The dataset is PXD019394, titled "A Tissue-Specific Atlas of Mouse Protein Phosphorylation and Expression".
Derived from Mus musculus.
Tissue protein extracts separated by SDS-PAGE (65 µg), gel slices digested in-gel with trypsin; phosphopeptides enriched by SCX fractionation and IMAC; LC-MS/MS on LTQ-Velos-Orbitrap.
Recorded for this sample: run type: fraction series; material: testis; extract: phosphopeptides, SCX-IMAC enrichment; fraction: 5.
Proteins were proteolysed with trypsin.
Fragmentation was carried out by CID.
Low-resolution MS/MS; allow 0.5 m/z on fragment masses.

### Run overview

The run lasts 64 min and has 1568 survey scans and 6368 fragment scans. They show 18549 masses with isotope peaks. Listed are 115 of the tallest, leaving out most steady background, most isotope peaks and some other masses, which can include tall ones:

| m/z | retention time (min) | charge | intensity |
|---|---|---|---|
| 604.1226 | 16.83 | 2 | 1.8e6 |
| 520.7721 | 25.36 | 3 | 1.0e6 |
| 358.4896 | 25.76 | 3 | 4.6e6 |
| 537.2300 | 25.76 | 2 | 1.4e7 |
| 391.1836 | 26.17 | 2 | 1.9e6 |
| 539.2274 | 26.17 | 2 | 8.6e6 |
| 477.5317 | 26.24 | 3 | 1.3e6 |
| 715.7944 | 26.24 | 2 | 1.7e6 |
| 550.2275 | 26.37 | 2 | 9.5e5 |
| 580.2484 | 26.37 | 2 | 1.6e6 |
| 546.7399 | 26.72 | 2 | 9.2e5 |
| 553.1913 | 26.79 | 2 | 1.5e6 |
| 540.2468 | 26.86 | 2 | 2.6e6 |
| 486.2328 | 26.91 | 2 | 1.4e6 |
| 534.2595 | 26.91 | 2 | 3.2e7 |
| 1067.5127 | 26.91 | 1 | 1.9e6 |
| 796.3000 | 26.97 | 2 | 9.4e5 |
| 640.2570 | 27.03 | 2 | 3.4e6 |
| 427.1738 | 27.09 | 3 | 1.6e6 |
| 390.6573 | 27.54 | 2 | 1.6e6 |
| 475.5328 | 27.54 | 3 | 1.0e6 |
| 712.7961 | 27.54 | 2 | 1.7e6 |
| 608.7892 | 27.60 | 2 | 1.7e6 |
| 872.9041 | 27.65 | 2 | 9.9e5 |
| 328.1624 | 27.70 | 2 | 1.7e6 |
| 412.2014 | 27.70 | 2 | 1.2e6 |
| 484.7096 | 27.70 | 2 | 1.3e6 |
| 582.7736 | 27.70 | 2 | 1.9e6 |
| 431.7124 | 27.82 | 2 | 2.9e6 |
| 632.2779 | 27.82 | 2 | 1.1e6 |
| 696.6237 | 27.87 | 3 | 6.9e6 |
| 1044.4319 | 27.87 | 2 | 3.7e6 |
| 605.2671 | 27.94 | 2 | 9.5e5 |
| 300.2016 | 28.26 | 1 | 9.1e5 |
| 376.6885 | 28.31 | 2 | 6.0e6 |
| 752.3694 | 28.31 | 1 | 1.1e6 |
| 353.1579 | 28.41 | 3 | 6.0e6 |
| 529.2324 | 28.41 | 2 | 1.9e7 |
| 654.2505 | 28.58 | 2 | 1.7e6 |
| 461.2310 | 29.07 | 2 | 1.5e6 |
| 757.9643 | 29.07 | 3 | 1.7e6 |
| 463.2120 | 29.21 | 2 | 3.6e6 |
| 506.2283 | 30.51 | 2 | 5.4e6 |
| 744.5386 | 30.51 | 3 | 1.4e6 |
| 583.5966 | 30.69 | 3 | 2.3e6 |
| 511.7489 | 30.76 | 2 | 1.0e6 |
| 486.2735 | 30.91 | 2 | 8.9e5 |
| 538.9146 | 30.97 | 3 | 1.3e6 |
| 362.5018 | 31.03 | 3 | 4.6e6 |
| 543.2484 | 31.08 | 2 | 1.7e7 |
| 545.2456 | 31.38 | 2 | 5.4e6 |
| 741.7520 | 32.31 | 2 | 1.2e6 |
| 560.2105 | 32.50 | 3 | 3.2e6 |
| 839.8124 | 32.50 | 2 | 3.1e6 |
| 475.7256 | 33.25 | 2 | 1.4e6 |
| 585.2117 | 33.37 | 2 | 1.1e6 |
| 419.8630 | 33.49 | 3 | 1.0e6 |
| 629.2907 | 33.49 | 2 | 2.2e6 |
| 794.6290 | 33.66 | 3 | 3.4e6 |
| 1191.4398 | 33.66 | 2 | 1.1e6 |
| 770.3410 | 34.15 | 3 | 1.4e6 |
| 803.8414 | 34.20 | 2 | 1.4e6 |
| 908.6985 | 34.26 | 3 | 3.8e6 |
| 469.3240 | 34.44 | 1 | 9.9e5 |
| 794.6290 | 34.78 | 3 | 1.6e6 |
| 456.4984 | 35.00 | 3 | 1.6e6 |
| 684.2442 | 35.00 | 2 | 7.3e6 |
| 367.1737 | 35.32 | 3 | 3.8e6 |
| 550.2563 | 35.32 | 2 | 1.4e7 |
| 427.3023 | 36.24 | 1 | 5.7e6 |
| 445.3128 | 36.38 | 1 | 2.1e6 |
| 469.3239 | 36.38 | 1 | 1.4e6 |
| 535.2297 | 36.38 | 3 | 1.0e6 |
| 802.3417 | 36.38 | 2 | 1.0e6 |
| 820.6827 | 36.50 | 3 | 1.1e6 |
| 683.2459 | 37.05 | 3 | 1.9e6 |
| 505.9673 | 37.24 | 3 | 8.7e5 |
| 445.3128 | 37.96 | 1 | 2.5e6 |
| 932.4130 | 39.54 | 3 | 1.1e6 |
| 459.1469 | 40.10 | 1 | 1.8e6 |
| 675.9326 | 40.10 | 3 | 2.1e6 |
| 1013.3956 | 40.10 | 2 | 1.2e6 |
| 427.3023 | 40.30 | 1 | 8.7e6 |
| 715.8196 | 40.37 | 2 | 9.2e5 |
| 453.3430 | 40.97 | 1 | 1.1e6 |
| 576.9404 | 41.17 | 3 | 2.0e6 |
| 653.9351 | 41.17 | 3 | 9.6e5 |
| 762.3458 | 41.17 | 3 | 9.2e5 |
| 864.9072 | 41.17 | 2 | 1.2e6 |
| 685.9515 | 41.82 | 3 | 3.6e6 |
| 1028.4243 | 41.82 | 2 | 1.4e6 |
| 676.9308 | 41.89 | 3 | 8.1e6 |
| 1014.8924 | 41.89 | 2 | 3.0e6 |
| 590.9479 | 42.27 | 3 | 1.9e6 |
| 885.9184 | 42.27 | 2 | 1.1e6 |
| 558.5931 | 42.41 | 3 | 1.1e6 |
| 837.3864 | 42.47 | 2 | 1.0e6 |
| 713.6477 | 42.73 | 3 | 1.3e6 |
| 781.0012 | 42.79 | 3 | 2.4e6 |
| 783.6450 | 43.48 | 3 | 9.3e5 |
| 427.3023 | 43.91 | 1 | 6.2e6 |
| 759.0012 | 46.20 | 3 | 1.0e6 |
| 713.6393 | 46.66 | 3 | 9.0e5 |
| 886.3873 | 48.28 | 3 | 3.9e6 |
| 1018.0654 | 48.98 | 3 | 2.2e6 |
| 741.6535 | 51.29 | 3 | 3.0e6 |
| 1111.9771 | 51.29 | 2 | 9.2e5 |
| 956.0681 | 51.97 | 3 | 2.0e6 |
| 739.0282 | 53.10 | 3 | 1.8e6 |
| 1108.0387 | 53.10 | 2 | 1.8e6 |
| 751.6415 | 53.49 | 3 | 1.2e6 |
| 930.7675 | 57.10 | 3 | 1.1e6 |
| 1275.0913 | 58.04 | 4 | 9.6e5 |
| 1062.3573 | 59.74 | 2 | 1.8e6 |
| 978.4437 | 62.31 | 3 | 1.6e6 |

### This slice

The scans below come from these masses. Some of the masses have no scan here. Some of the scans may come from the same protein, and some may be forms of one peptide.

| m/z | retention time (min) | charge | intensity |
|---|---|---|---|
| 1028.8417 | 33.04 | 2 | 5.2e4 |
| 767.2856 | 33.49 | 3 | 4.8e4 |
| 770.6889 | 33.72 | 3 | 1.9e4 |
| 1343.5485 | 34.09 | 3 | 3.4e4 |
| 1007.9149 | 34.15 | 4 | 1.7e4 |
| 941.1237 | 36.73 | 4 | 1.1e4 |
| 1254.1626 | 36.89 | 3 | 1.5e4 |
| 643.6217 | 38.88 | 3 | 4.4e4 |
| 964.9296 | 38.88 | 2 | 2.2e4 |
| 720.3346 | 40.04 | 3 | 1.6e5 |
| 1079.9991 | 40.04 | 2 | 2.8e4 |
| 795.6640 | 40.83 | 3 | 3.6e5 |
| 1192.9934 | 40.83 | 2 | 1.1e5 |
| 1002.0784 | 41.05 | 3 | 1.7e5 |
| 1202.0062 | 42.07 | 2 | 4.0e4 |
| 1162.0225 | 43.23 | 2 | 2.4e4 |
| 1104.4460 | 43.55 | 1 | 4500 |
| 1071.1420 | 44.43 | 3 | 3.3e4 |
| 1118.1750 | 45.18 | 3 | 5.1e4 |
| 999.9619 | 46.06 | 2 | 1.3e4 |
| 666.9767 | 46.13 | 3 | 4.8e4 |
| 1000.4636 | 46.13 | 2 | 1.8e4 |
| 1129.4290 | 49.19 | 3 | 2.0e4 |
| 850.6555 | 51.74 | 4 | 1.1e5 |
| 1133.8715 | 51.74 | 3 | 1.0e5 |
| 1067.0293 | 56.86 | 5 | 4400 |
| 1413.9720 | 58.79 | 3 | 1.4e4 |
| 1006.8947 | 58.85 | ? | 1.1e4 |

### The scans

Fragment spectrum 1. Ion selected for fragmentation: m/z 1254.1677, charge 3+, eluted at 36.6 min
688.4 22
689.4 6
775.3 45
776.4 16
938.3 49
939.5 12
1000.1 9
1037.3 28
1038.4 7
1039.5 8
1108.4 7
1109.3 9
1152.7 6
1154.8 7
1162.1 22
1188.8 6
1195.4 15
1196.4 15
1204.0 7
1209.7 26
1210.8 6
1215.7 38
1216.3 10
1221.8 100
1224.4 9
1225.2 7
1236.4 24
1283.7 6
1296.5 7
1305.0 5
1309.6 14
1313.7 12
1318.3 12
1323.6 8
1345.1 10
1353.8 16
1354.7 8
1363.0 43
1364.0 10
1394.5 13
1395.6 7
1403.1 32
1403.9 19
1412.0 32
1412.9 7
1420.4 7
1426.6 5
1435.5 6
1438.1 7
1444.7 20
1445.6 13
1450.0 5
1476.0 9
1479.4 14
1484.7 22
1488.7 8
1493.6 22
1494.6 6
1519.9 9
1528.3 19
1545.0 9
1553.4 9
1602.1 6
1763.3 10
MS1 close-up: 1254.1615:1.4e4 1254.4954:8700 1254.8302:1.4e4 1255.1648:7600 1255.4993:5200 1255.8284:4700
Peptide matches:
1. EWKNNPES(ph)DEETNT(ph)DEETEQSAVYSPSANTAK | long shot, 35%
2. EWKNNPES(ph)DEET(ph)NTDEETEQSAVYSPSANTAK | long shot, 30%
3. EWKNNPES(ph)DEETNTDEET(ph)EQSAVYSPSANTAK | long shot, 20%
The fragments leave the site open.
Ion assignments for the first candidate: y7+ at 688.4; y7+ 13C at 689.4; y8+ at 775.3; y8+ 13C at 776.4; y9+ at 938.3; y9+ 13C at 939.5; y10+ or a8+ at 1037.3; y11+ at 1108.4; b18++ at 1154.8; y21++ at 1162.1; y12+ at 1195.4; parent-H3PO4+++ at 1221.8; b20++ at 1283.7; b10+ at 1309.6; b22-H3PO4++ at 1313.7; b21-NH3++ or b21-H2O++ at 1318.3; y13+ at 1323.6; b23-H2O++ at 1403.1; b23++ at 1412.0; b11-H2O+ at 1420.4; y14-NH3+ at 1435.5; b24-H3PO4++ at 1444.7; b24-H2O++ at 1484.7; b24++ at 1493.6; y27++ at 1545.0; y15+ or y28-H3PO4++ at 1553.4; y28++ at 1602.1; b30-H2O++ at 1763.3

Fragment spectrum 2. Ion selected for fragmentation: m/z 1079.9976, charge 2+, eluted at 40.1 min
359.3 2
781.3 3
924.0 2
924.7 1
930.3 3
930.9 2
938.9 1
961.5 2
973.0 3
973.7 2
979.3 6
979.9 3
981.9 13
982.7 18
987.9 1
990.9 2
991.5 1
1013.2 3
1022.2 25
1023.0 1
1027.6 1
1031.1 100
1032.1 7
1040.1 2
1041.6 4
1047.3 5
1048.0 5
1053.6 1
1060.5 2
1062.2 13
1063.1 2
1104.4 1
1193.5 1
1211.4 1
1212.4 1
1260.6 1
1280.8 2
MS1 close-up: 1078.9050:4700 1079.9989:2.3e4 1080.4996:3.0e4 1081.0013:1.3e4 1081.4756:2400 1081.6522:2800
Peptide matches:
1. SPQVLSSSLGVRS(ph)PTGS(ph)PSR | likely, 65%
2. SPQVLSSSLGVRS(ph)PT(ph)GSPSR | long shot, 10%
3. SPQVLSSSLGVRS(ph)PTGSPS(ph)R | long shot, 5%
The fragments leave the site open.
Ion assignments for the first candidate: y3+ at 359.3; y7+ at 781.3; y8-H2O+ at 930.3; parent-H3PO4++ at 1031.1; b13-H3PO4+ at 1280.8

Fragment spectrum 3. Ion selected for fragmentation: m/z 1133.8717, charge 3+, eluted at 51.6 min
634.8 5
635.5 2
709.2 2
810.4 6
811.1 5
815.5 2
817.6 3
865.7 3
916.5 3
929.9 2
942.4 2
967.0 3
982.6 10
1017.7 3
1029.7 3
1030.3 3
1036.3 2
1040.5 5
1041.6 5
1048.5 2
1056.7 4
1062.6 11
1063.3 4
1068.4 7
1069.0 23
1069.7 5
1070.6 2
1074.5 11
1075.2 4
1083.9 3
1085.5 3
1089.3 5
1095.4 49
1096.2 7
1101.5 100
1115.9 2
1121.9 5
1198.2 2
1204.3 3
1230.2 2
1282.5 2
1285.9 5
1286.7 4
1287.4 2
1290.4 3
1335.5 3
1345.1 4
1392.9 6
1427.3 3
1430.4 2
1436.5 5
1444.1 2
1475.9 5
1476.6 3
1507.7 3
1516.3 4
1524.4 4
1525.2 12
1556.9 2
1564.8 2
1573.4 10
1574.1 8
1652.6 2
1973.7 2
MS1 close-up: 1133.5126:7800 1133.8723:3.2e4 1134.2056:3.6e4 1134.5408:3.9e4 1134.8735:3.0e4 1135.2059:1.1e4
Peptide matches:
1. RPPS(ph)PDVIVLS(ph)DSEQPSS(ph)PRVNGLTTVALK | toss-up, 55%
2. RPPS(ph)PDVIVLSDS(ph)EQPSS(ph)PRVNGLTTVALK | long shot, 10%
3. RPPS(ph)PDVIVLS(ph)DSEQPS(ph)SPRVNGLTTVALK | long shot, 5%
The fragments leave the site open.
Ion assignments for the first candidate: y15++ at 810.4; y9+ at 916.5; b8+ at 942.4; y18++ at 982.6; b18-H3PO4++ at 1017.7; b9+ at 1041.6; b10-H3PO4+ at 1056.7; y20-H3PO4++ at 1074.5; parent-H3PO4+++ at 1101.5; y27++ at 1525.2; y29-H3PO4++ at 1573.4; y28++ at 1574.1; b14+ at 1652.6

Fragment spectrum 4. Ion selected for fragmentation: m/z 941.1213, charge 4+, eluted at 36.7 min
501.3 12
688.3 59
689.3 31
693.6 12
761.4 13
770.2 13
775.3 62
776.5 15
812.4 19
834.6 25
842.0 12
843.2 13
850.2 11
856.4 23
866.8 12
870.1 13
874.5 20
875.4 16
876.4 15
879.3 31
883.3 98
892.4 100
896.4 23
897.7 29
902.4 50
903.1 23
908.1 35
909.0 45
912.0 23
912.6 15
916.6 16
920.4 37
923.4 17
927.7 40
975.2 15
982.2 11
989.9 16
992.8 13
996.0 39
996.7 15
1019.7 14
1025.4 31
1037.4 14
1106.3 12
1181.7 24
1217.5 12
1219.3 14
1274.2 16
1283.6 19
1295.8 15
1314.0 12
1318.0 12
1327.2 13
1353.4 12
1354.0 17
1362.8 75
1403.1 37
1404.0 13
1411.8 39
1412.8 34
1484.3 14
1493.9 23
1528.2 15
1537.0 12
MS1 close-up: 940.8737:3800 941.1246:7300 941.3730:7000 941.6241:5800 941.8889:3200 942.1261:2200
Peptide matches:
1. EWKNNPES(ph)DEETNT(ph)DEETEQSAVYSPSANTAK selected as M+1 | long shot, 25%
2. EWKNNPES(ph)DEET(ph)NTDEETEQSAVYSPSANTAK selected as M+1 | long shot, 20%
3. EWKNNPESDEET(ph)NT(ph)DEETEQSAVYSPSANTAK selected as M+1 | long shot, 10%
4. EWKNNPES(ph)DEETN(deam)T(ph)DEETEQSAVYSPSANTAK | long shot, 10%
Ion assignments for the first candidate: y7+ at 688.3; y7+ 13C at 689.3; b12++ at 770.2; y8+ at 775.3; y8+ 13C at 776.5; y16++ at 842.0; parent-H3PO4++++ at 916.6; y10+ or a8+ at 1037.4; b19++ at 1219.3; b20++ at 1283.6; b21-H2O++ at 1318.0; b21++ at 1327.2; b22++ at 1362.8; b23-H2O++ at 1403.1; b23++ at 1411.8; b24++ at 1493.9; b25-H2O++ at 1528.2; b25++ or b26-H3PO4++ at 1537.0

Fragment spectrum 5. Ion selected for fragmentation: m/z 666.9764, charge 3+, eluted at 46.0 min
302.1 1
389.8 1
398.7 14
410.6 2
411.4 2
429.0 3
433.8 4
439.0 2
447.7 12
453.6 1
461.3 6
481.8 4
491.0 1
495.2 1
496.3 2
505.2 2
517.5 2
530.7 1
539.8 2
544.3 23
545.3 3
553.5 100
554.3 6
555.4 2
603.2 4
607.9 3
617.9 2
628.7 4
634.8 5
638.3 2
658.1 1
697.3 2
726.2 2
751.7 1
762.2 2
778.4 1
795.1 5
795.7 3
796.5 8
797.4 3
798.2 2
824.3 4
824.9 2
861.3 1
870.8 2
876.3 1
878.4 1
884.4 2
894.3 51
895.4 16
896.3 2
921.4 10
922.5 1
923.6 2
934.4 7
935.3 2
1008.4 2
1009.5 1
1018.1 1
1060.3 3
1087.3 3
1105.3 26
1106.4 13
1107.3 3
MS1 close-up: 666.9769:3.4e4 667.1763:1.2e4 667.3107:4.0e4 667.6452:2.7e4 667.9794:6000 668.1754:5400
Peptide matches:
1. LKS(ph)PSMAVPSPGWVAS(ph)PK | very likely, 90%
2. LKSPS(ph)MAVPSPGWVAS(ph)PK | long shot, 10%
The fragments leave the site open.
Ion assignments for the first candidate: b8-H3PO4++ at 398.7; b8++ or b9-H3PO4++ at 447.7; y8++ at 461.3; y10-H2O++ at 544.3; y10++ at 553.5; y12++ at 638.3; y15++ at 795.7; y7+ at 824.3; b8+ at 894.3; b8+ 13C at 895.4; y8+ at 921.4; y8+ 13C at 922.5; y17-H2O++ at 934.4; b10-H2O+ at 1060.3; y10-H2O+ at 1087.3; y10+ at 1105.3; y10+ 13C at 1106.4

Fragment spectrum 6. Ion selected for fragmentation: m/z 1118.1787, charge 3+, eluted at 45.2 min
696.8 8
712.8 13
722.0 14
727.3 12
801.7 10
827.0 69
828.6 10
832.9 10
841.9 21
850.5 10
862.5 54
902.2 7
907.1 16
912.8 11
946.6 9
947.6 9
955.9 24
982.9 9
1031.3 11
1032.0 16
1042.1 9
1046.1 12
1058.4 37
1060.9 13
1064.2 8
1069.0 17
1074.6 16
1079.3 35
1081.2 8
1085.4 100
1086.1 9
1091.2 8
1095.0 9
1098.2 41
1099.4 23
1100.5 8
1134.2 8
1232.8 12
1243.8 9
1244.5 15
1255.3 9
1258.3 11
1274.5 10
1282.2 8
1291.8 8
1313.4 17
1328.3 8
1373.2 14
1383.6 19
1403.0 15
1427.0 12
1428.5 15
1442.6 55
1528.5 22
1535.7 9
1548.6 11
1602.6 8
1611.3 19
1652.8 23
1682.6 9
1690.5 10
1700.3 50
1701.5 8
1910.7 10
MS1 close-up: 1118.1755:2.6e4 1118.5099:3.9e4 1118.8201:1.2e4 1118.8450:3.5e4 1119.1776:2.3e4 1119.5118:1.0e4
Peptide matches:
1. LDGETASDSES(ph)RAETAPLPTSVDDTPEVLNR | toss-up, 50%
2. LDGETAS(ph)DSESRAETAPLPTSVDDTPEVLNR | long shot, 20%
3. LDGETASDS(ph)ESRAETAPLPTSVDDTPEVLNR | long shot, 20%
The fragments leave the site open.
Ion assignments for the first candidate: y13++ or y20-H2O+++ at 722.0; y6+ at 727.3; b16-H3PO4++ at 801.7; y15++ at 827.0; b16-H2O++ at 841.9; b17-H3PO4++ at 850.5; y16++ at 862.5; b18-H3PO4++ at 907.1; y17++ at 912.8; b18++ or b19-H3PO4++ at 955.9; y29+++ at 1042.1; b20-H2O++ at 1046.1; y9+ at 1058.4; parent-H3PO4+++ at 1085.4; y20++ at 1091.2; b21++ at 1098.2; y11+ at 1244.5; b25++ or b26-H3PO4++ at 1313.4; b12+ at 1328.3; y25++ at 1383.6; b27++ or b28-H3PO4++ at 1427.0; y13+ at 1442.6; b14+ at 1528.5; b16-H3PO4+ at 1602.6; y30-H2O++ at 1611.3; y15+ at 1652.8; b16-H2O+ at 1682.6; b18+ at 1910.7

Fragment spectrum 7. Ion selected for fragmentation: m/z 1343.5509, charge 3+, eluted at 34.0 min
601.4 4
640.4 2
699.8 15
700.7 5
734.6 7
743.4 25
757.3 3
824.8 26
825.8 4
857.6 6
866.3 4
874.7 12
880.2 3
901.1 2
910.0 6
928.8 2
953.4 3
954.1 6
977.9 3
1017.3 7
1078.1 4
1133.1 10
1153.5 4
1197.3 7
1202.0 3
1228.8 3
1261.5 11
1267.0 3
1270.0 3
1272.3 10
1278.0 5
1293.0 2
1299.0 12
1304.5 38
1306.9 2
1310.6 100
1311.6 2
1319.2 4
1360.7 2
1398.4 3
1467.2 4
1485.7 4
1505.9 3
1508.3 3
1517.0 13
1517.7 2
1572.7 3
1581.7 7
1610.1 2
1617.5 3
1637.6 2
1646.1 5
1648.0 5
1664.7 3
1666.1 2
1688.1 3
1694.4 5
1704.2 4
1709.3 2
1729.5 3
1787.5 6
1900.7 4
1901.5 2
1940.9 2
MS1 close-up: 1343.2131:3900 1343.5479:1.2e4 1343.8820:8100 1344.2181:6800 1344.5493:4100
Peptide matches:
1. NNPES(ph)DEETNT(ph)DEETEQSAVYSPSANTAKQPTNAAK selected as M+1 | toss-up, 45%
2. NNPES(ph)DEET(ph)NTDEETEQSAVYSPSANTAKQPTNAAK selected as M+1 | long shot, 25%
3. NNPESDEET(ph)NT(ph)DEETEQSAVYSPSANTAKQPTNAAK selected as M+1 | long shot, 15%
4. NNPES(ph)DEETN(deam)T(ph)DEETEQSAVYSPSANTAKQPTNAAK | long shot, 10%
Ion assignments for the first candidate: y6+ at 601.4; y14++ at 699.8; y15++ at 743.4; y16++ at 824.8; y8+ at 857.6; b7+ at 866.3; y17++ at 874.7; y18++ at 910.0; y19++ at 953.4; y22++ at 1133.1; y23++ at 1197.3; y24++ at 1261.5; b21++ at 1272.3; parent-H3PO4+++ at 1310.6; y25++ at 1319.2; y26-H3PO4++ at 1360.7; y15+ at 1485.7; y28++ at 1517.0; y29++ at 1581.7; b13-H2O+ at 1617.5; y32++ at 1787.5

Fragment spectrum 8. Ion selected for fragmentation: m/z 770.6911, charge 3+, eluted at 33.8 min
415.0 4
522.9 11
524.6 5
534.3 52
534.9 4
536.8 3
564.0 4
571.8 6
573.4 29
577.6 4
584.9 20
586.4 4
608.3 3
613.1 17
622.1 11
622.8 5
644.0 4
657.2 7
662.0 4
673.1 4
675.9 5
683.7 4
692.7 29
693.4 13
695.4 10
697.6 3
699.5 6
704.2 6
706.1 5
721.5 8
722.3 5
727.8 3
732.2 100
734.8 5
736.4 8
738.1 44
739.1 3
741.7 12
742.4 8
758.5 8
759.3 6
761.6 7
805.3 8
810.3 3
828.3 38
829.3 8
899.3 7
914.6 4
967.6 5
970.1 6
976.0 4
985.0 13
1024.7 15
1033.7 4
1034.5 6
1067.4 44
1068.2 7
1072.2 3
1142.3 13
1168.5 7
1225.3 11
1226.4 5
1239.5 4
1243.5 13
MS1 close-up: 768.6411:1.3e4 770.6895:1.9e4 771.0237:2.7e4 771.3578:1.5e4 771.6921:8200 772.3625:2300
Peptide matches:
1. RAAS(ph)AAGAS(ph)PAATPAAPESGTIPK | very likely, 90%
Ion assignments: b12-H3PO4++ at 522.9; y11++ at 534.3; b12++ at 571.8; b13-H3PO4++ at 573.4; y12++ at 584.9; b6+ at 608.3; b13-H2O++ at 613.1; b13++ or b14-H3PO4++ at 622.1; b15-H3PO4++ at 657.2; b16-H3PO4++ at 692.7; y15-H2O++ at 695.4; y15++ at 704.2; b8+ at 736.4; parent-H3PO4+++ at 738.1; b16++ or b17-H3PO4++ at 741.7; b9-H3PO4+ at 805.3; y8-H2O+ at 810.3; y8+ at 828.3; y8+ 13C at 829.3; y9+ at 899.3; b22-H3PO4++ at 985.0; y11+ at 1067.4; y11+ 13C at 1068.2; b12+ at 1142.3; y12+ at 1168.5; y13+ at 1239.5; b13+ at 1243.5

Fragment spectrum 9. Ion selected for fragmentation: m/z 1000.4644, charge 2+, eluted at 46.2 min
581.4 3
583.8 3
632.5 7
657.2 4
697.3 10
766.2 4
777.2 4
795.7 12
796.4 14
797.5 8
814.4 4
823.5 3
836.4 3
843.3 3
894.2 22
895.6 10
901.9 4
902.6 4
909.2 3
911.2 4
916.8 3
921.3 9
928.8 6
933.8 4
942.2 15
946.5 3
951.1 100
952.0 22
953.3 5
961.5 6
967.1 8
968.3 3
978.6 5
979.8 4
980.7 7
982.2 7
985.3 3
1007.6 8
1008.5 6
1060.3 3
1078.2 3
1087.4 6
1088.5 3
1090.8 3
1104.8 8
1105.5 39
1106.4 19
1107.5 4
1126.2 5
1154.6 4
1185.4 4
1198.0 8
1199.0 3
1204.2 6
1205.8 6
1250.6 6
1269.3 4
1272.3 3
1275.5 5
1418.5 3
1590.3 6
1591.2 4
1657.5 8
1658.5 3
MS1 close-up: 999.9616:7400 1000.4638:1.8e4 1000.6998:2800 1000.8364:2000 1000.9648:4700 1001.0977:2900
Peptide matches:
1. LKS(ph)PSMAVPSPGWVAS(ph)PK selected as M+1 | likely, 80%
2. LKSPS(ph)MAVPSPGWVAS(ph)PK selected as M+1 | long shot, 5%
The fragments leave the site open.
Ion assignments for the first candidate: b7-H3PO4+ at 697.3; b7-H2O+ at 777.2; y15++ at 795.7; b8-H3PO4+ at 796.4; b8-H3PO4+ 13C at 797.5; b8+ at 894.2; y8+ at 921.3; parent-H3PO4++ at 951.1; y10-H3PO4+ at 1007.6; b10-H2O+ at 1060.3; y10-H2O+ at 1087.4; y10+ at 1105.5; y12+ at 1275.5; b13+ at 1418.5; b16-H3PO4+ at 1657.5; b16-H3PO4+ 13C at 1658.5

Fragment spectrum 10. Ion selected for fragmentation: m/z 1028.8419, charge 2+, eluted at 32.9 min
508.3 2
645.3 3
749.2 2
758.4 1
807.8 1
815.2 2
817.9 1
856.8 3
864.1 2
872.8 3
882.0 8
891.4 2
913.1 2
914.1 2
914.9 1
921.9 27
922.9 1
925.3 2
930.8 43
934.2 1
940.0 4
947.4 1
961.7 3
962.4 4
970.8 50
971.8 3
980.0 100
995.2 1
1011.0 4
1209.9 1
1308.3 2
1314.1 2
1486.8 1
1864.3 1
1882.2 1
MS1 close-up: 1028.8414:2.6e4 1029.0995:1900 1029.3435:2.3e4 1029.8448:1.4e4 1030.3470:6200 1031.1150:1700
Peptide matches:
1. DLTHS(ph)DS(ph)ESS(ph)LHMSDR | likely, 65%
2. DLTHS(ph)DS(ph)ES(ph)SLHMSDR | long shot, 15%
3. DLTHS(ph)DSES(ph)S(ph)LHMSDR | long shot, 10%
The fragments leave the site open.
Ion assignments for the first candidate: y4+ at 508.3; y5+ at 645.3; y6+ at 758.4; y13++ at 864.1; y15-H3PO4++ at 921.9; y7+ at 925.3; b8-H3PO4+ at 947.4; y15-H2O++ at 962.4; y15++ at 970.8; parent-H3PO4++ at 980.0

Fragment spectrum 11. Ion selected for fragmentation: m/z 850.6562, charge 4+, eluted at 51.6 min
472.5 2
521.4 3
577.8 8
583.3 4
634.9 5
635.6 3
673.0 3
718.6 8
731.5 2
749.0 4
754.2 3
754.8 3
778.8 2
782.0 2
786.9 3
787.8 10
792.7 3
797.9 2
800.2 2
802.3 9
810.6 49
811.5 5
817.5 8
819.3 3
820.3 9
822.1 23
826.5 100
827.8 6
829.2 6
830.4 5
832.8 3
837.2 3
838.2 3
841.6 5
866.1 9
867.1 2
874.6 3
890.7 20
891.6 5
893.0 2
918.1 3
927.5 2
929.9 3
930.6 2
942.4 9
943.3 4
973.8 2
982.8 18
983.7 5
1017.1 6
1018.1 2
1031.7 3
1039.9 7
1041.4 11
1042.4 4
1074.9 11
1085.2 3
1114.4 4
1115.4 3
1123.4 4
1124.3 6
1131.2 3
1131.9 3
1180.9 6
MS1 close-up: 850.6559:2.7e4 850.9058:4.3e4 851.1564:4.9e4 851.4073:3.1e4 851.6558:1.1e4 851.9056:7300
Peptide matches:
1. RPPS(ph)PDVIVLS(ph)DSEQPSS(ph)PRVNGLTTVALK | long shot, 35%
2. RPPS(ph)PDVIVLSDS(ph)EQPSS(ph)PRVNGLTTVALK | long shot, 25%
3. RPPS(ph)PDVIVLS(ph)DSEQPS(ph)SPRVNGLTTVALK | long shot, 5%
The fragments leave the site open.
Ion assignments for the first candidate: y8+ at 802.3; y15++ at 810.6; y22+++ at 820.3; parent-H3PO4++++ at 826.5; b7+ at 829.2; b8+ at 942.4; y18++ or b17++ at 982.8; b9+ at 1041.4; b9+ 13C at 1042.4; y20-H3PO4++ at 1074.9

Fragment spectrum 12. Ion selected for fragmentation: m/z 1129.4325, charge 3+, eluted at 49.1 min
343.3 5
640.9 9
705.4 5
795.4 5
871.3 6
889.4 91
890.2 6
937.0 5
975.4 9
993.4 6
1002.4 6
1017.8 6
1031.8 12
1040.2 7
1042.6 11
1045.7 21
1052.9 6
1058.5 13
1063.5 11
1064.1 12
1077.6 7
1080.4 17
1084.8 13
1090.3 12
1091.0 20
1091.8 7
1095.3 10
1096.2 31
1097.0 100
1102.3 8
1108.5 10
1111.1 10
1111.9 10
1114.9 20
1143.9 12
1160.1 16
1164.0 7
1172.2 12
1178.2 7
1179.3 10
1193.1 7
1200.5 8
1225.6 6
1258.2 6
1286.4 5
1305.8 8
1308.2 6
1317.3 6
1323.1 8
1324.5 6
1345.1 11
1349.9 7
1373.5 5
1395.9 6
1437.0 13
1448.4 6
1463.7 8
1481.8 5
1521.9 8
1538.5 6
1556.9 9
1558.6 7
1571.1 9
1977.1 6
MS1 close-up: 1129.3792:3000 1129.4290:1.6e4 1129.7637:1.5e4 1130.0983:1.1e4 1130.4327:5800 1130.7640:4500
Peptide matches:
1. YFDTNS(ph)EIEEES(ph)EEDEDYIPSEDWKK | toss-up, 60%
2. YFDTNS(ph)EIEEESEEDEDY(ph)IPSEDWKK | long shot, 25%
3. YFDT(ph)NSEIEEES(ph)EEDEDYIPSEDWKK | long shot, 5%
The fragments leave the site open.
Ion assignments for the first candidate: y10++ at 640.9; y7-H2O+ at 871.3; y7+ at 889.4; y7+ 13C at 890.2; y15++ at 975.4; y8+ at 1002.4; y16++ at 1040.2; y25-H3PO4+++ at 1042.6; parent-H3PO4+++ at 1097.0; b17-H2O++ at 1102.3; b17++ at 1111.1; b18-H3PO4++ at 1143.9; y18-H2O++ at 1160.1; b9+ at 1179.3; b18++ at 1193.1; b19-H3PO4++ at 1200.5; y19++ at 1225.6; y21-H3PO4++ at 1324.5; y21++ at 1373.5; b23++ at 1463.7; y24++ at 1538.5; b24++ at 1556.9

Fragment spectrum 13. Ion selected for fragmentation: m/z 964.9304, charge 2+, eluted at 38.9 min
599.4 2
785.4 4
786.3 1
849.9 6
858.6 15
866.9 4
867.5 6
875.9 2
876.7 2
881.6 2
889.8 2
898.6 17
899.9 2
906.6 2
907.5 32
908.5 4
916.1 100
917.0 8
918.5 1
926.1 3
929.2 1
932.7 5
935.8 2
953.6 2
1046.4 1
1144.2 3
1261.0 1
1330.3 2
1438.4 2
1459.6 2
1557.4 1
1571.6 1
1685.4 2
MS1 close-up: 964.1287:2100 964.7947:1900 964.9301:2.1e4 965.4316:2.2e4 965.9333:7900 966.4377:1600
Peptide matches:
1. S(ph)RS(ph)PESQVIGENIKQP | toss-up, 45%
2. SRS(ph)PES(ph)QVIGENIKQP | toss-up, 40%
3. S(ph)RSPES(ph)QVIGENIKQP | long shot, 10%
The fragments leave the site open.
Ion assignments for the first candidate: y5+ at 599.4; y7+ at 785.4; b15-H3PO4++ at 858.6; y8+ at 898.6; b15++ at 907.5; parent-H3PO4++ at 916.1; b9-H3PO4+ at 1046.4; b9+ at 1144.2; b13-H3PO4+ at 1459.6

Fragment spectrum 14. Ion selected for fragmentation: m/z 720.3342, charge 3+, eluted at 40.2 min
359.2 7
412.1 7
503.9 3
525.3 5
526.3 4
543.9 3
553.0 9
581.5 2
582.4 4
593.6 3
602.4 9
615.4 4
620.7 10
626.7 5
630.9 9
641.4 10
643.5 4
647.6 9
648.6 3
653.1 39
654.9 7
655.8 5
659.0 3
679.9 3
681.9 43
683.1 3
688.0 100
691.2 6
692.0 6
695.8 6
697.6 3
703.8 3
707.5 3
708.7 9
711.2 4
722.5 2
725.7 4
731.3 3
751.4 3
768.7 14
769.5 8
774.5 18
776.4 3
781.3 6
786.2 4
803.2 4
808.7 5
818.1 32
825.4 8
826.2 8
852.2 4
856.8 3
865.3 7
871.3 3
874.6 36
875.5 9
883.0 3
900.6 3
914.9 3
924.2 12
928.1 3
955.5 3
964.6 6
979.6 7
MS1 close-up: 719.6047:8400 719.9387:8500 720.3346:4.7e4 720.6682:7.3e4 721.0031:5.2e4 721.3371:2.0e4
Peptide matches:
1. SPQVLSSSLGVRS(ph)PTGS(ph)PSR | very likely, 90%
2. SPQVLSSSLGVRS(ph)PT(ph)GSPSR | long shot, 5%
The fragments leave the site open.
Ion assignments for the first candidate: y3+ at 359.2; b4+ at 412.1; b5+ at 525.3; y9++ or y10-H3PO4++ at 553.0; y10++ at 602.4; y11++ at 630.9; y13-H3PO4++ at 681.9; parent-H3PO4+++ at 688.0; y14++ at 774.5; y7+ at 781.3; y15++ at 818.1; b17-H3PO4++ at 852.2; y16++ at 874.6; y17++ at 924.2

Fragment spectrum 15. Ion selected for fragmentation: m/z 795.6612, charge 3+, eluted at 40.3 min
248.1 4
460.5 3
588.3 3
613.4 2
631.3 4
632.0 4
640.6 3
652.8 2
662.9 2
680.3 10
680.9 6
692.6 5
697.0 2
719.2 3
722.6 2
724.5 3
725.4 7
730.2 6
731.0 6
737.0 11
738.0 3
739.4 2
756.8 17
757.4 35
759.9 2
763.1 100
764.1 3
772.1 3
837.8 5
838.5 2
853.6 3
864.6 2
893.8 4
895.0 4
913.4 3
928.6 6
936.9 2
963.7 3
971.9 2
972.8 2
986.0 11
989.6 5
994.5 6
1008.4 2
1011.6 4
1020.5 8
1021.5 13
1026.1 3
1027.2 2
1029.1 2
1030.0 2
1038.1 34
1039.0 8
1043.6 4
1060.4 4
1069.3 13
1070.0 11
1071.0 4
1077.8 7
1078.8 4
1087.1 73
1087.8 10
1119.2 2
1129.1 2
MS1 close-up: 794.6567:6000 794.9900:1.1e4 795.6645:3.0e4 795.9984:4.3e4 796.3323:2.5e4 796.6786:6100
Peptide matches:
1. VISDS(ph)ESDIGGS(ph)DVEFKPDTK | very likely, 85%
2. VISDSES(ph)DIGGS(ph)DVEFKPDTK | long shot, 10%
The fragments leave the site open.
Ion assignments for the first candidate: y2+ at 248.1; y5+ at 588.3; b6-H3PO4+ at 613.4; b13-H3PO4++ at 662.9; y12++ at 680.3; y13++ at 737.0; y20-H2O+++ at 756.8; parent-H3PO4+++ at 763.1; b8+ at 913.4; b9-H3PO4+ at 928.6; y17-H3PO4++ at 936.9; y17++ at 986.0; y18-H3PO4++ at 994.5; b9-H2O+ at 1008.4; b19-H3PO4++ at 1020.5; y19-H3PO4++ at 1038.1; y18++ at 1043.6; b19++ at 1069.3; y19++ at 1087.1

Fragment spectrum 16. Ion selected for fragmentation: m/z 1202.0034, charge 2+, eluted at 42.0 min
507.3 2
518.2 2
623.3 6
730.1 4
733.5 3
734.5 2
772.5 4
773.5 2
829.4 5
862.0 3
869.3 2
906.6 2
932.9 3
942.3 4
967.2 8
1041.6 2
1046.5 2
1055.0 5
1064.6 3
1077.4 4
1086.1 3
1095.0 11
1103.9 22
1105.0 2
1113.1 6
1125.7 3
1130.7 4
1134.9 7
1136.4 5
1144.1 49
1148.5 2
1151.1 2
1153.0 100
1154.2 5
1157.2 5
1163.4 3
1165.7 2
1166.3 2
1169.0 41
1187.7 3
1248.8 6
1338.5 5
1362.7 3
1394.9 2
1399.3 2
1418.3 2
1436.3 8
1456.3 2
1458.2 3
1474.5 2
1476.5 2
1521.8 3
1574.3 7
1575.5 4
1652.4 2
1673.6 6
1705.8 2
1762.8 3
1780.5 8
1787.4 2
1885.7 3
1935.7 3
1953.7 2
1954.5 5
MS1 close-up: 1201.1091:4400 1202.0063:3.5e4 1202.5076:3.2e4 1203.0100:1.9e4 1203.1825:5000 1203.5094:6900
Peptide matches:
1. RPPS(ph)PDVIVLS(ph)DSEQPSS(ph)PR | likely, 75%
2. RPPS(ph)PDVIVLS(ph)DSEQPS(ph)SPR | long shot, 15%
The fragments leave the site open.
Ion assignments for the first candidate: b4+ at 518.2; y5+ at 623.3; b6+ at 730.1; b7+ at 829.4; y8-H3PO4+ at 869.3; b8+ at 942.3; y8+ at 967.2; b10-H2O+ at 1136.4; y10-H3PO4+ at 1151.1; parent-H3PO4++ at 1153.0; b12-H3PO4+ at 1338.5; b12+ at 1436.3; y13-H3PO4+ at 1476.5; b14+ at 1652.4; y14+ at 1673.6; b15-H2O+ at 1762.8; b15+ at 1780.5; y16+ at 1885.7; y17-H3PO4+ at 1954.5

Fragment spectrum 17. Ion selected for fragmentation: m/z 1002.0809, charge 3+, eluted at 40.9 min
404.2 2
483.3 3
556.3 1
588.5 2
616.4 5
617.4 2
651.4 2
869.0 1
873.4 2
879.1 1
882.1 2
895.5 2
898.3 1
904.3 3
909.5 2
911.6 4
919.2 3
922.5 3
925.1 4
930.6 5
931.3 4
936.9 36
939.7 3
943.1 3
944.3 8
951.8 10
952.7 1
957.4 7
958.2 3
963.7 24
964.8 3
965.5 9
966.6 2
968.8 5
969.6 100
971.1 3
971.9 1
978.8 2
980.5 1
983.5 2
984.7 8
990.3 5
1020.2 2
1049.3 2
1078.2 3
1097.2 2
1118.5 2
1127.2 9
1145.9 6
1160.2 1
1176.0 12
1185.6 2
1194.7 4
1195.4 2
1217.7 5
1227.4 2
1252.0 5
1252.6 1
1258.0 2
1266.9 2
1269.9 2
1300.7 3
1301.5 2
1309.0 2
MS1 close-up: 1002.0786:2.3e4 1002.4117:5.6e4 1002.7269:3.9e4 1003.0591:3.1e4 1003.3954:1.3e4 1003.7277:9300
Peptide matches:
1. SSGLQT(ph)PEC(cam)LS(ph)REGS(ph)PIPHDPDLGSK | long shot, 35%
2. S(ph)SGLQT(ph)PEC(cam)LSREGS(ph)PIPHDPDLGSK | long shot, 10%
3. S(ph)S(ph)GLQTPEC(cam)LSREGS(ph)PIPHDPDLGSK | long shot, 10%
4. S(ph)SGLQTPEC(cam)LS(ph)REGS(ph)PIPHDPDLGSK | long shot, 10%
The fragments leave the site open.
Ion assignments for the first candidate: y4+ at 404.2; y9++ at 483.3; y6+ at 616.4; y6+ 13C at 617.4; y24+++ at 944.3; b16++ at 963.7; y9+ at 965.5; y9+ 13C at 966.6; parent-H3PO4+++ at 969.6; y20-H3PO4++ at 1127.2; b20-H3PO4++ at 1145.9; y20++ at 1176.0; b21-H3PO4++ at 1194.7; y21-H3PO4++ at 1217.7; b22-H3PO4++ at 1252.0

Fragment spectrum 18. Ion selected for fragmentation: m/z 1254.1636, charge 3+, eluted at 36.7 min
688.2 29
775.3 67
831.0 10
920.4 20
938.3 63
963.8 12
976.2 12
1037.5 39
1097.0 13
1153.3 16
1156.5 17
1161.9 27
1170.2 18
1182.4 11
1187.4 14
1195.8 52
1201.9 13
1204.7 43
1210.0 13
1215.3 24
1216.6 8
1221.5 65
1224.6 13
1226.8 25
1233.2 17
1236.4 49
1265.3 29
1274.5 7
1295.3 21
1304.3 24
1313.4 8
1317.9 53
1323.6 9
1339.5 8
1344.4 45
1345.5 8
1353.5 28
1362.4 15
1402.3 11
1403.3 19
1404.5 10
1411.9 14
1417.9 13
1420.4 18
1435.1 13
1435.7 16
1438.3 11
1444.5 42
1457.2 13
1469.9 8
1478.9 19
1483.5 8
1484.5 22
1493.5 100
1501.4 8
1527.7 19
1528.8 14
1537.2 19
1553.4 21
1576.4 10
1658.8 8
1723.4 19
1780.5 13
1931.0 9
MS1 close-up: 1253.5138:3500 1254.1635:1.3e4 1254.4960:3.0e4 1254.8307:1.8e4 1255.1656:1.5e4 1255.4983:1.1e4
Peptide matches:
1. EWKNNPES(ph)DEETNT(ph)DEETEQSAVYSPSANTAK | long shot, 30%
2. EWKNNPES(ph)DEET(ph)NTDEETEQSAVYSPSANTAK | long shot, 30%
3. EWKNNPESDEET(ph)NT(ph)DEETEQSAVYSPSANTAK | long shot, 10%
4. EWKNNPES(ph)DEETNTDEET(ph)EQSAVYSPSANTAK | long shot, 10%
The fragments leave the site open.
Ion assignments for the first candidate: y7+ at 688.2; y8+ at 775.3; y9-H2O+ at 920.4; y9+ at 938.3; y18++ at 963.8; y10+ at 1037.5; y21++ at 1161.9; y12+ at 1195.8; parent-H3PO4+++ at 1221.5; y22++ at 1226.8; b20-H2O++ at 1274.5; b22-H3PO4++ at 1313.4; b21-H2O++ at 1317.9; y13+ at 1323.6; y24-H2O++ at 1339.5; b22-H2O++ at 1353.5; b22++ at 1362.4; b23++ at 1411.9; b11-H2O+ at 1420.4; b11+ at 1438.3; b24-H3PO4++ at 1444.5; b24-H2O++ at 1484.5; b24++ at 1493.5; b25++ at 1537.2; y15+ or y28-H3PO4++ at 1553.4; y29++ at 1658.8; y30++ or b30-H3PO4++ at 1723.4

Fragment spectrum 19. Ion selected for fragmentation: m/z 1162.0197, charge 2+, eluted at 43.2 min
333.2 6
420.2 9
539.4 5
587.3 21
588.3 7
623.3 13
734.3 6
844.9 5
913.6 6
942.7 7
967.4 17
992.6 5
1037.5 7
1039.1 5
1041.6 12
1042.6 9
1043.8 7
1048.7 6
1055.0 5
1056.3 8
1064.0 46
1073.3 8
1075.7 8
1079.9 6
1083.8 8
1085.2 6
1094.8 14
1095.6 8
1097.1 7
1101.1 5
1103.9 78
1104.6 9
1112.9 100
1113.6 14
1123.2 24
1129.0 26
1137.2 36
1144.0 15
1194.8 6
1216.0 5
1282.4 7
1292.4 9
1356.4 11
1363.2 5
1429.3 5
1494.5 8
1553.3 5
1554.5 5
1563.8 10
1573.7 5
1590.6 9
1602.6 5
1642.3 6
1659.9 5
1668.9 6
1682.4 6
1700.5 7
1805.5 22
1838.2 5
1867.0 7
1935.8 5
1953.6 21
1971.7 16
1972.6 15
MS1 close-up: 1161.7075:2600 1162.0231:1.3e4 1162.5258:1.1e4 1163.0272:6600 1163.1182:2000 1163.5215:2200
Peptide matches:
1. RPPS(ph)PDVIVLSDSEQPSS(ph)PR | likely, 80%
2. RPPS(ph)PDVIVLSDSEQPS(ph)SPR | long shot, 15%
The fragments leave the site open.
Ion assignments for the first candidate: b3-H2O+ at 333.2; b4-H3PO4+ at 420.2; a5+ at 587.3; y5+ at 623.3; y6-NH3+ at 734.3; y8+ at 967.4; b9+ at 1041.6; b9+ 13C at 1042.6; y19++ at 1083.8; parent-H3PO4++ at 1112.9; y11+ at 1282.4; b12+ at 1356.4; y13+ at 1494.5; b15-H3PO4+ at 1602.6; b15+ at 1700.5; y16+ at 1805.5; b17-H2O+ at 1867.0; y18-H3PO4+ at 1971.7

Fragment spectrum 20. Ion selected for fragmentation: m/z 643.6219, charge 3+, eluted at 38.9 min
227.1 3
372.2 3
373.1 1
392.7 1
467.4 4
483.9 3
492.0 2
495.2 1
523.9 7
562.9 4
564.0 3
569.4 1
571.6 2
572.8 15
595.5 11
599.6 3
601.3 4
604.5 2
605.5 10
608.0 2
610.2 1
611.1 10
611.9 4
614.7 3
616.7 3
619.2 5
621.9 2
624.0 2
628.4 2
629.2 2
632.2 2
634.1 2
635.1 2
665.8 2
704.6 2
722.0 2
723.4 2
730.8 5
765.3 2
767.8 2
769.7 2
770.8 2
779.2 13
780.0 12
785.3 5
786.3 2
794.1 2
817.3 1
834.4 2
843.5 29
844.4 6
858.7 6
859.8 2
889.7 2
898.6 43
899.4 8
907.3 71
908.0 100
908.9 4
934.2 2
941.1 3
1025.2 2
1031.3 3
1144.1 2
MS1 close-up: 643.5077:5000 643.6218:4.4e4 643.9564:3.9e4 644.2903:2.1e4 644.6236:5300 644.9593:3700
Peptide matches:
1. S(ph)RS(ph)PESQVIGENIKQP | very likely, 90%
2. S(ph)RSPES(ph)QVIGENIKQP | long shot, 5%
The fragments leave the site open.
Ion assignments for the first candidate: y2-NH3+ at 227.1; y3+ at 372.2; b9-H3PO4++ at 523.9; b9++ at 572.8; b10++ at 601.3; b15+++ at 605.5; parent-H3PO4+++ at 611.1; b11-H3PO4++ at 616.7; b5-H3PO4+ at 619.2; b11++ at 665.8; b13++ at 779.2; y7+ at 785.3; y7+ 13C at 786.3; b14++ at 843.5; b15-H3PO4++ at 858.7; y8+ at 898.6; y8+ 13C at 899.4; b15++ at 907.3; b8+ at 1031.3

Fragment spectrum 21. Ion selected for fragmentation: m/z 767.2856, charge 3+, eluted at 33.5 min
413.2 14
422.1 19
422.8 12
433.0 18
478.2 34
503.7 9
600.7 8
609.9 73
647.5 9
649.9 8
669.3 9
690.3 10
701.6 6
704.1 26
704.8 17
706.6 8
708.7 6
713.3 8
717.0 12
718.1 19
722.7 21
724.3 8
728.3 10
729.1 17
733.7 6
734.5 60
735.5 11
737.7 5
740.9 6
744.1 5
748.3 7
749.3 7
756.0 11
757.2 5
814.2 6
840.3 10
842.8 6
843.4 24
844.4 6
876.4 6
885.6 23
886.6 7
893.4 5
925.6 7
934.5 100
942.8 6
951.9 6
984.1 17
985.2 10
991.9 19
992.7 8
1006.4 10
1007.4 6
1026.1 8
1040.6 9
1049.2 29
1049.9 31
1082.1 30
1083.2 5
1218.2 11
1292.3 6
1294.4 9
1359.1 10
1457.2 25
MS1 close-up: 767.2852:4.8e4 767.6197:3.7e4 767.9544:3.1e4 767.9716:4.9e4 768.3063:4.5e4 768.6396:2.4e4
Peptide matches:
1. AMDDPC(cam)S(ph)PQPDYPST(ph)PPHK | likely, 70%
2. AMDDPC(cam)S(ph)PQPDYPS(ph)TPPHK | long shot, 30%
The fragments leave the site open.
Ion assignments for the first candidate: y7++ at 422.1; b4+ at 433.0; y4+ at 478.2; y8++ at 503.7; y10-H2O++ at 600.7; y10++ at 609.9; b11++ at 647.5; y12-H2O++ at 713.3; y12++ at 722.7; parent-H3PO4+++ at 734.5; y7+ at 843.4; y7+ 13C at 844.4; y14++ or y15-H3PO4++ at 885.6; y15++ at 934.5; y16-H3PO4++ at 942.8; b9-H3PO4+ at 984.1; b9-H3PO4+ 13C at 985.2; y16++ at 991.9; y8+ at 1006.4; y8+ 13C at 1007.4; y17++ at 1049.9; b9+ at 1082.1; b9+ 13C at 1083.2; y10+ at 1218.2; b11+ at 1294.4; b12+ at 1457.2

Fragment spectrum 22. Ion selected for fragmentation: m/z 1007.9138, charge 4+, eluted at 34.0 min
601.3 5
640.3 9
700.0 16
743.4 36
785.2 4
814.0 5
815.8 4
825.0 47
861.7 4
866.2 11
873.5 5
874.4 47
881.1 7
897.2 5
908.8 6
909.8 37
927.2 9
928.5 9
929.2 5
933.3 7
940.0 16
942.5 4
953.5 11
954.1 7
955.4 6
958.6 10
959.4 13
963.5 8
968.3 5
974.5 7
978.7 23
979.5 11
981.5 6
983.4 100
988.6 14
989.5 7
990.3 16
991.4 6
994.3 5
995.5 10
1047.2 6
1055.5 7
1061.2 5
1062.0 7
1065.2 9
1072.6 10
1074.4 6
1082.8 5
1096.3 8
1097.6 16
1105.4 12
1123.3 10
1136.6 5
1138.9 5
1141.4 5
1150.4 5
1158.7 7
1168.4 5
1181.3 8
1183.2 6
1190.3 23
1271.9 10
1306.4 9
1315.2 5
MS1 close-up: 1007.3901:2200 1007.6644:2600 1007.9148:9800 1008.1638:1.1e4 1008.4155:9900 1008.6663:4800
Peptide matches:
1. NNPES(ph)DEETNTDEET(ph)EQSAVYSPSANTAKQPTNAAK selected as M+1 | long shot, 25%
2. NNPES(ph)DEETNT(ph)DEETEQSAVYSPSANTAKQPTNAAK selected as M+1 | long shot, 20%
3. NNPES(ph)DEET(ph)NTDEETEQSAVYSPSANTAKQPTNAAK selected as M+1 | long shot, 20%
4. NNPESDEET(ph)NTDEET(ph)EQSAVYSPSANTAKQPTNAAK selected as M+1 | long shot, 5%
The fragments leave the site open.
Ion assignments for the first candidate: y6+ at 601.3; y14++ at 700.0; y15++ at 743.4; y16++ or y23+++ at 825.0; b7+ at 866.2; y17++ at 874.4; y18++ at 909.8; y9+ at 928.5; y19++ at 953.5; parent-H3PO4++++ at 983.4; b8+ at 995.5; b18++ at 1105.4; b20-H2O++ at 1181.3; b20++ at 1190.3; b21++ at 1271.9; b22-H2O++ at 1306.4

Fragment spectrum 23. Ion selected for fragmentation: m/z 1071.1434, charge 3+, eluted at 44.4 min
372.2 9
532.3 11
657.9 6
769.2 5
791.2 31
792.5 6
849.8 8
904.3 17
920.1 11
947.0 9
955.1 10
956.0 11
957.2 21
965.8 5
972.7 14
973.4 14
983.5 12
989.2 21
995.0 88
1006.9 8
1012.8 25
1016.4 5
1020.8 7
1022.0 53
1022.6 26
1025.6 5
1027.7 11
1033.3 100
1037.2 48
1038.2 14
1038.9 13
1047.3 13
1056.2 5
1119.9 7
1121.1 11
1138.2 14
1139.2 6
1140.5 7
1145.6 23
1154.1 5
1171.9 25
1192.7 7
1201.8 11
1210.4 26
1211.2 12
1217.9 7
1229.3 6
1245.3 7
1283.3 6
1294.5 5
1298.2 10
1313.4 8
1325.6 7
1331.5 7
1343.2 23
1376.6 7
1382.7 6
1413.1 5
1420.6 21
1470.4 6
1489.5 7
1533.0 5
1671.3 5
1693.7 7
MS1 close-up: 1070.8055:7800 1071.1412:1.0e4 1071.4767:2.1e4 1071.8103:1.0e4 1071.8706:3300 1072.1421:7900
Peptide matches:
1. (carb)-ADPSLNDNPTAC(cam)PHC(cam)ASSQAGLLC(cam)VC(cam)PAGK | long shot, 35%
Ion assignments: y4+ at 372.2; y5+ at 532.3; y7+ at 791.2; y8+ at 904.3; y18++ at 957.2; y28+++ at 995.0; y29+++ at 1033.3; y19++ at 1037.2; y11+ at 1145.6; y22++ at 1171.9; b23-H2O++ at 1201.8; b25-H2O++ at 1331.5; y25++ at 1343.2; b26++ at 1420.6; b29++ at 1533.0; b15+ at 1693.7

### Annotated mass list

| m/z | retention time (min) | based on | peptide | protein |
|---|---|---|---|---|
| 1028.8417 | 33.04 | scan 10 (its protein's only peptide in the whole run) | DLTHS(ph)DS(ph)ESS(ph)LHMSDR (site uncertain) | Stim1 (rests on one peptide) |
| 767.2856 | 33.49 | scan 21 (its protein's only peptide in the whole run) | AMDDPC(cam)S(ph)PQPDYPST(ph)PPHK (site uncertain) | Wee1 (rests on one peptide) |
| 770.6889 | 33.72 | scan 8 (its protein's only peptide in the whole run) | RAAS(ph)AAGAS(ph)PAATPAAPESGTIPK | Agps (rests on one peptide) |
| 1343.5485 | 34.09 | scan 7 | NNPES(ph)DEETNT(ph)DEETEQSAVYSPSANTAKQPTNAAK selected as M+1 (modification uncertain) | Stk33 |
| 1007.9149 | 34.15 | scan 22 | NNPES(ph)DEETNTDEET(ph)EQSAVYSPSANTAKQPTNAAK selected as M+1 (only a guess) | Stk33, if the peptide is right |
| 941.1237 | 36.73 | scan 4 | EWKNNPES(ph)DEETNT(ph)DEETEQSAVYSPSANTAK selected as M+1 (only a guess) | Stk33, if the peptide is right |
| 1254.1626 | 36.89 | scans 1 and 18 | EWKNNPES(ph)DEETNT(ph)DEETEQSAVYSPSANTAK (site uncertain) | Stk33 |
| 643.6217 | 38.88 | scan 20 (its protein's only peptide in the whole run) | S(ph)RS(ph)PESQVIGENIKQP (site uncertain) | Zranb2 (rests on one peptide) |
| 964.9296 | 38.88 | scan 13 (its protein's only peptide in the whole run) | S(ph)RS(ph)PESQVIGENIKQP (site uncertain) | Zranb2 (rests on one peptide) |
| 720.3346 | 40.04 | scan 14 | SPQVLSSSLGVRS(ph)PTGS(ph)PSR (site uncertain) | Bcl9l |
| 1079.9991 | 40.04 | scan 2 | SPQVLSSSLGVRS(ph)PTGS(ph)PSR (uncertain) | Bcl9l, if the peptide is right |
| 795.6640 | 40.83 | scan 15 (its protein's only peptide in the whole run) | VISDS(ph)ESDIGGS(ph)DVEFKPDTK (site uncertain) | Msh6 (rests on one peptide) |
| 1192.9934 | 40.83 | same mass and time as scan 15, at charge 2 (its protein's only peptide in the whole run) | VISDS(ph)ESDIGGS(ph)DVEFKPDTK (site uncertain) | Msh6 (rests on one peptide) |
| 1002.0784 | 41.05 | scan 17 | SSGLQT(ph)PEC(cam)LS(ph)REGS(ph)PIPHDPDLGSK (only a guess) | Foxk1, if the peptide is right |
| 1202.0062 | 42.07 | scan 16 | RPPS(ph)PDVIVLS(ph)DSEQPSS(ph)PR (site uncertain) | Gatad2a |
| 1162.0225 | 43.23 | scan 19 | RPPS(ph)PDVIVLSDSEQPSS(ph)PR (site uncertain) | Gatad2a |
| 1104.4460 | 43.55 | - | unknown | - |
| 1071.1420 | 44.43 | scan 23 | (carb)-ADPSLNDNPTAC(cam)PHC(cam)ASSQAGLLC(cam)VC(cam)PAGK (only a guess) | Stk33, if the peptide is right |
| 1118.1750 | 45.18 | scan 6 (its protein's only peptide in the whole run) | LDGETASDSES(ph)RAETAPLPTSVDDTPEVLNR (site uncertain) | Cds2 (rests on one peptide) |
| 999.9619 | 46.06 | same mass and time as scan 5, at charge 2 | LKS(ph)PSMAVPSPGWVAS(ph)PK (site uncertain) | Bcl9l |
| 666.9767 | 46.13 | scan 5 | LKS(ph)PSMAVPSPGWVAS(ph)PK (site uncertain) | Bcl9l |
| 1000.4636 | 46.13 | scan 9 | LKS(ph)PSMAVPSPGWVAS(ph)PK selected as M+1 (site uncertain) | Bcl9l |
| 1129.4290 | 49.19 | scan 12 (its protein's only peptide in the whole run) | YFDTNS(ph)EIEEES(ph)EEDEDYIPSEDWKK (site uncertain) | Mier1 (rests on one peptide) |
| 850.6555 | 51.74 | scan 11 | RPPS(ph)PDVIVLS(ph)DSEQPSS(ph)PRVNGLTTVALK (only a guess) | Gatad2a, if the peptide is right |
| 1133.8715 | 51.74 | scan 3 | RPPS(ph)PDVIVLS(ph)DSEQPSS(ph)PRVNGLTTVALK (uncertain) | Gatad2a, if the peptide is right |
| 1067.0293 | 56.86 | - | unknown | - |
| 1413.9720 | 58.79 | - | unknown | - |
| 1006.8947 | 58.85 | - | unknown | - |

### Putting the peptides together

- Scans 1 and 7: 2 peptides of Serine/threonine-protein kinase 33 (Stk33, Q924X7). These scans cover residues 396-434 of its 491 residues. Scans 4, 18, 22 and 23 may belong here too.
- Scans 5, 9 and 14: 2 peptides of B-cell CLL/lymphoma 9-like protein (Bcl9l, Q67FY2). These scans cover residues 972-1009 of its 1494 residues. Scan 2 may belong here too.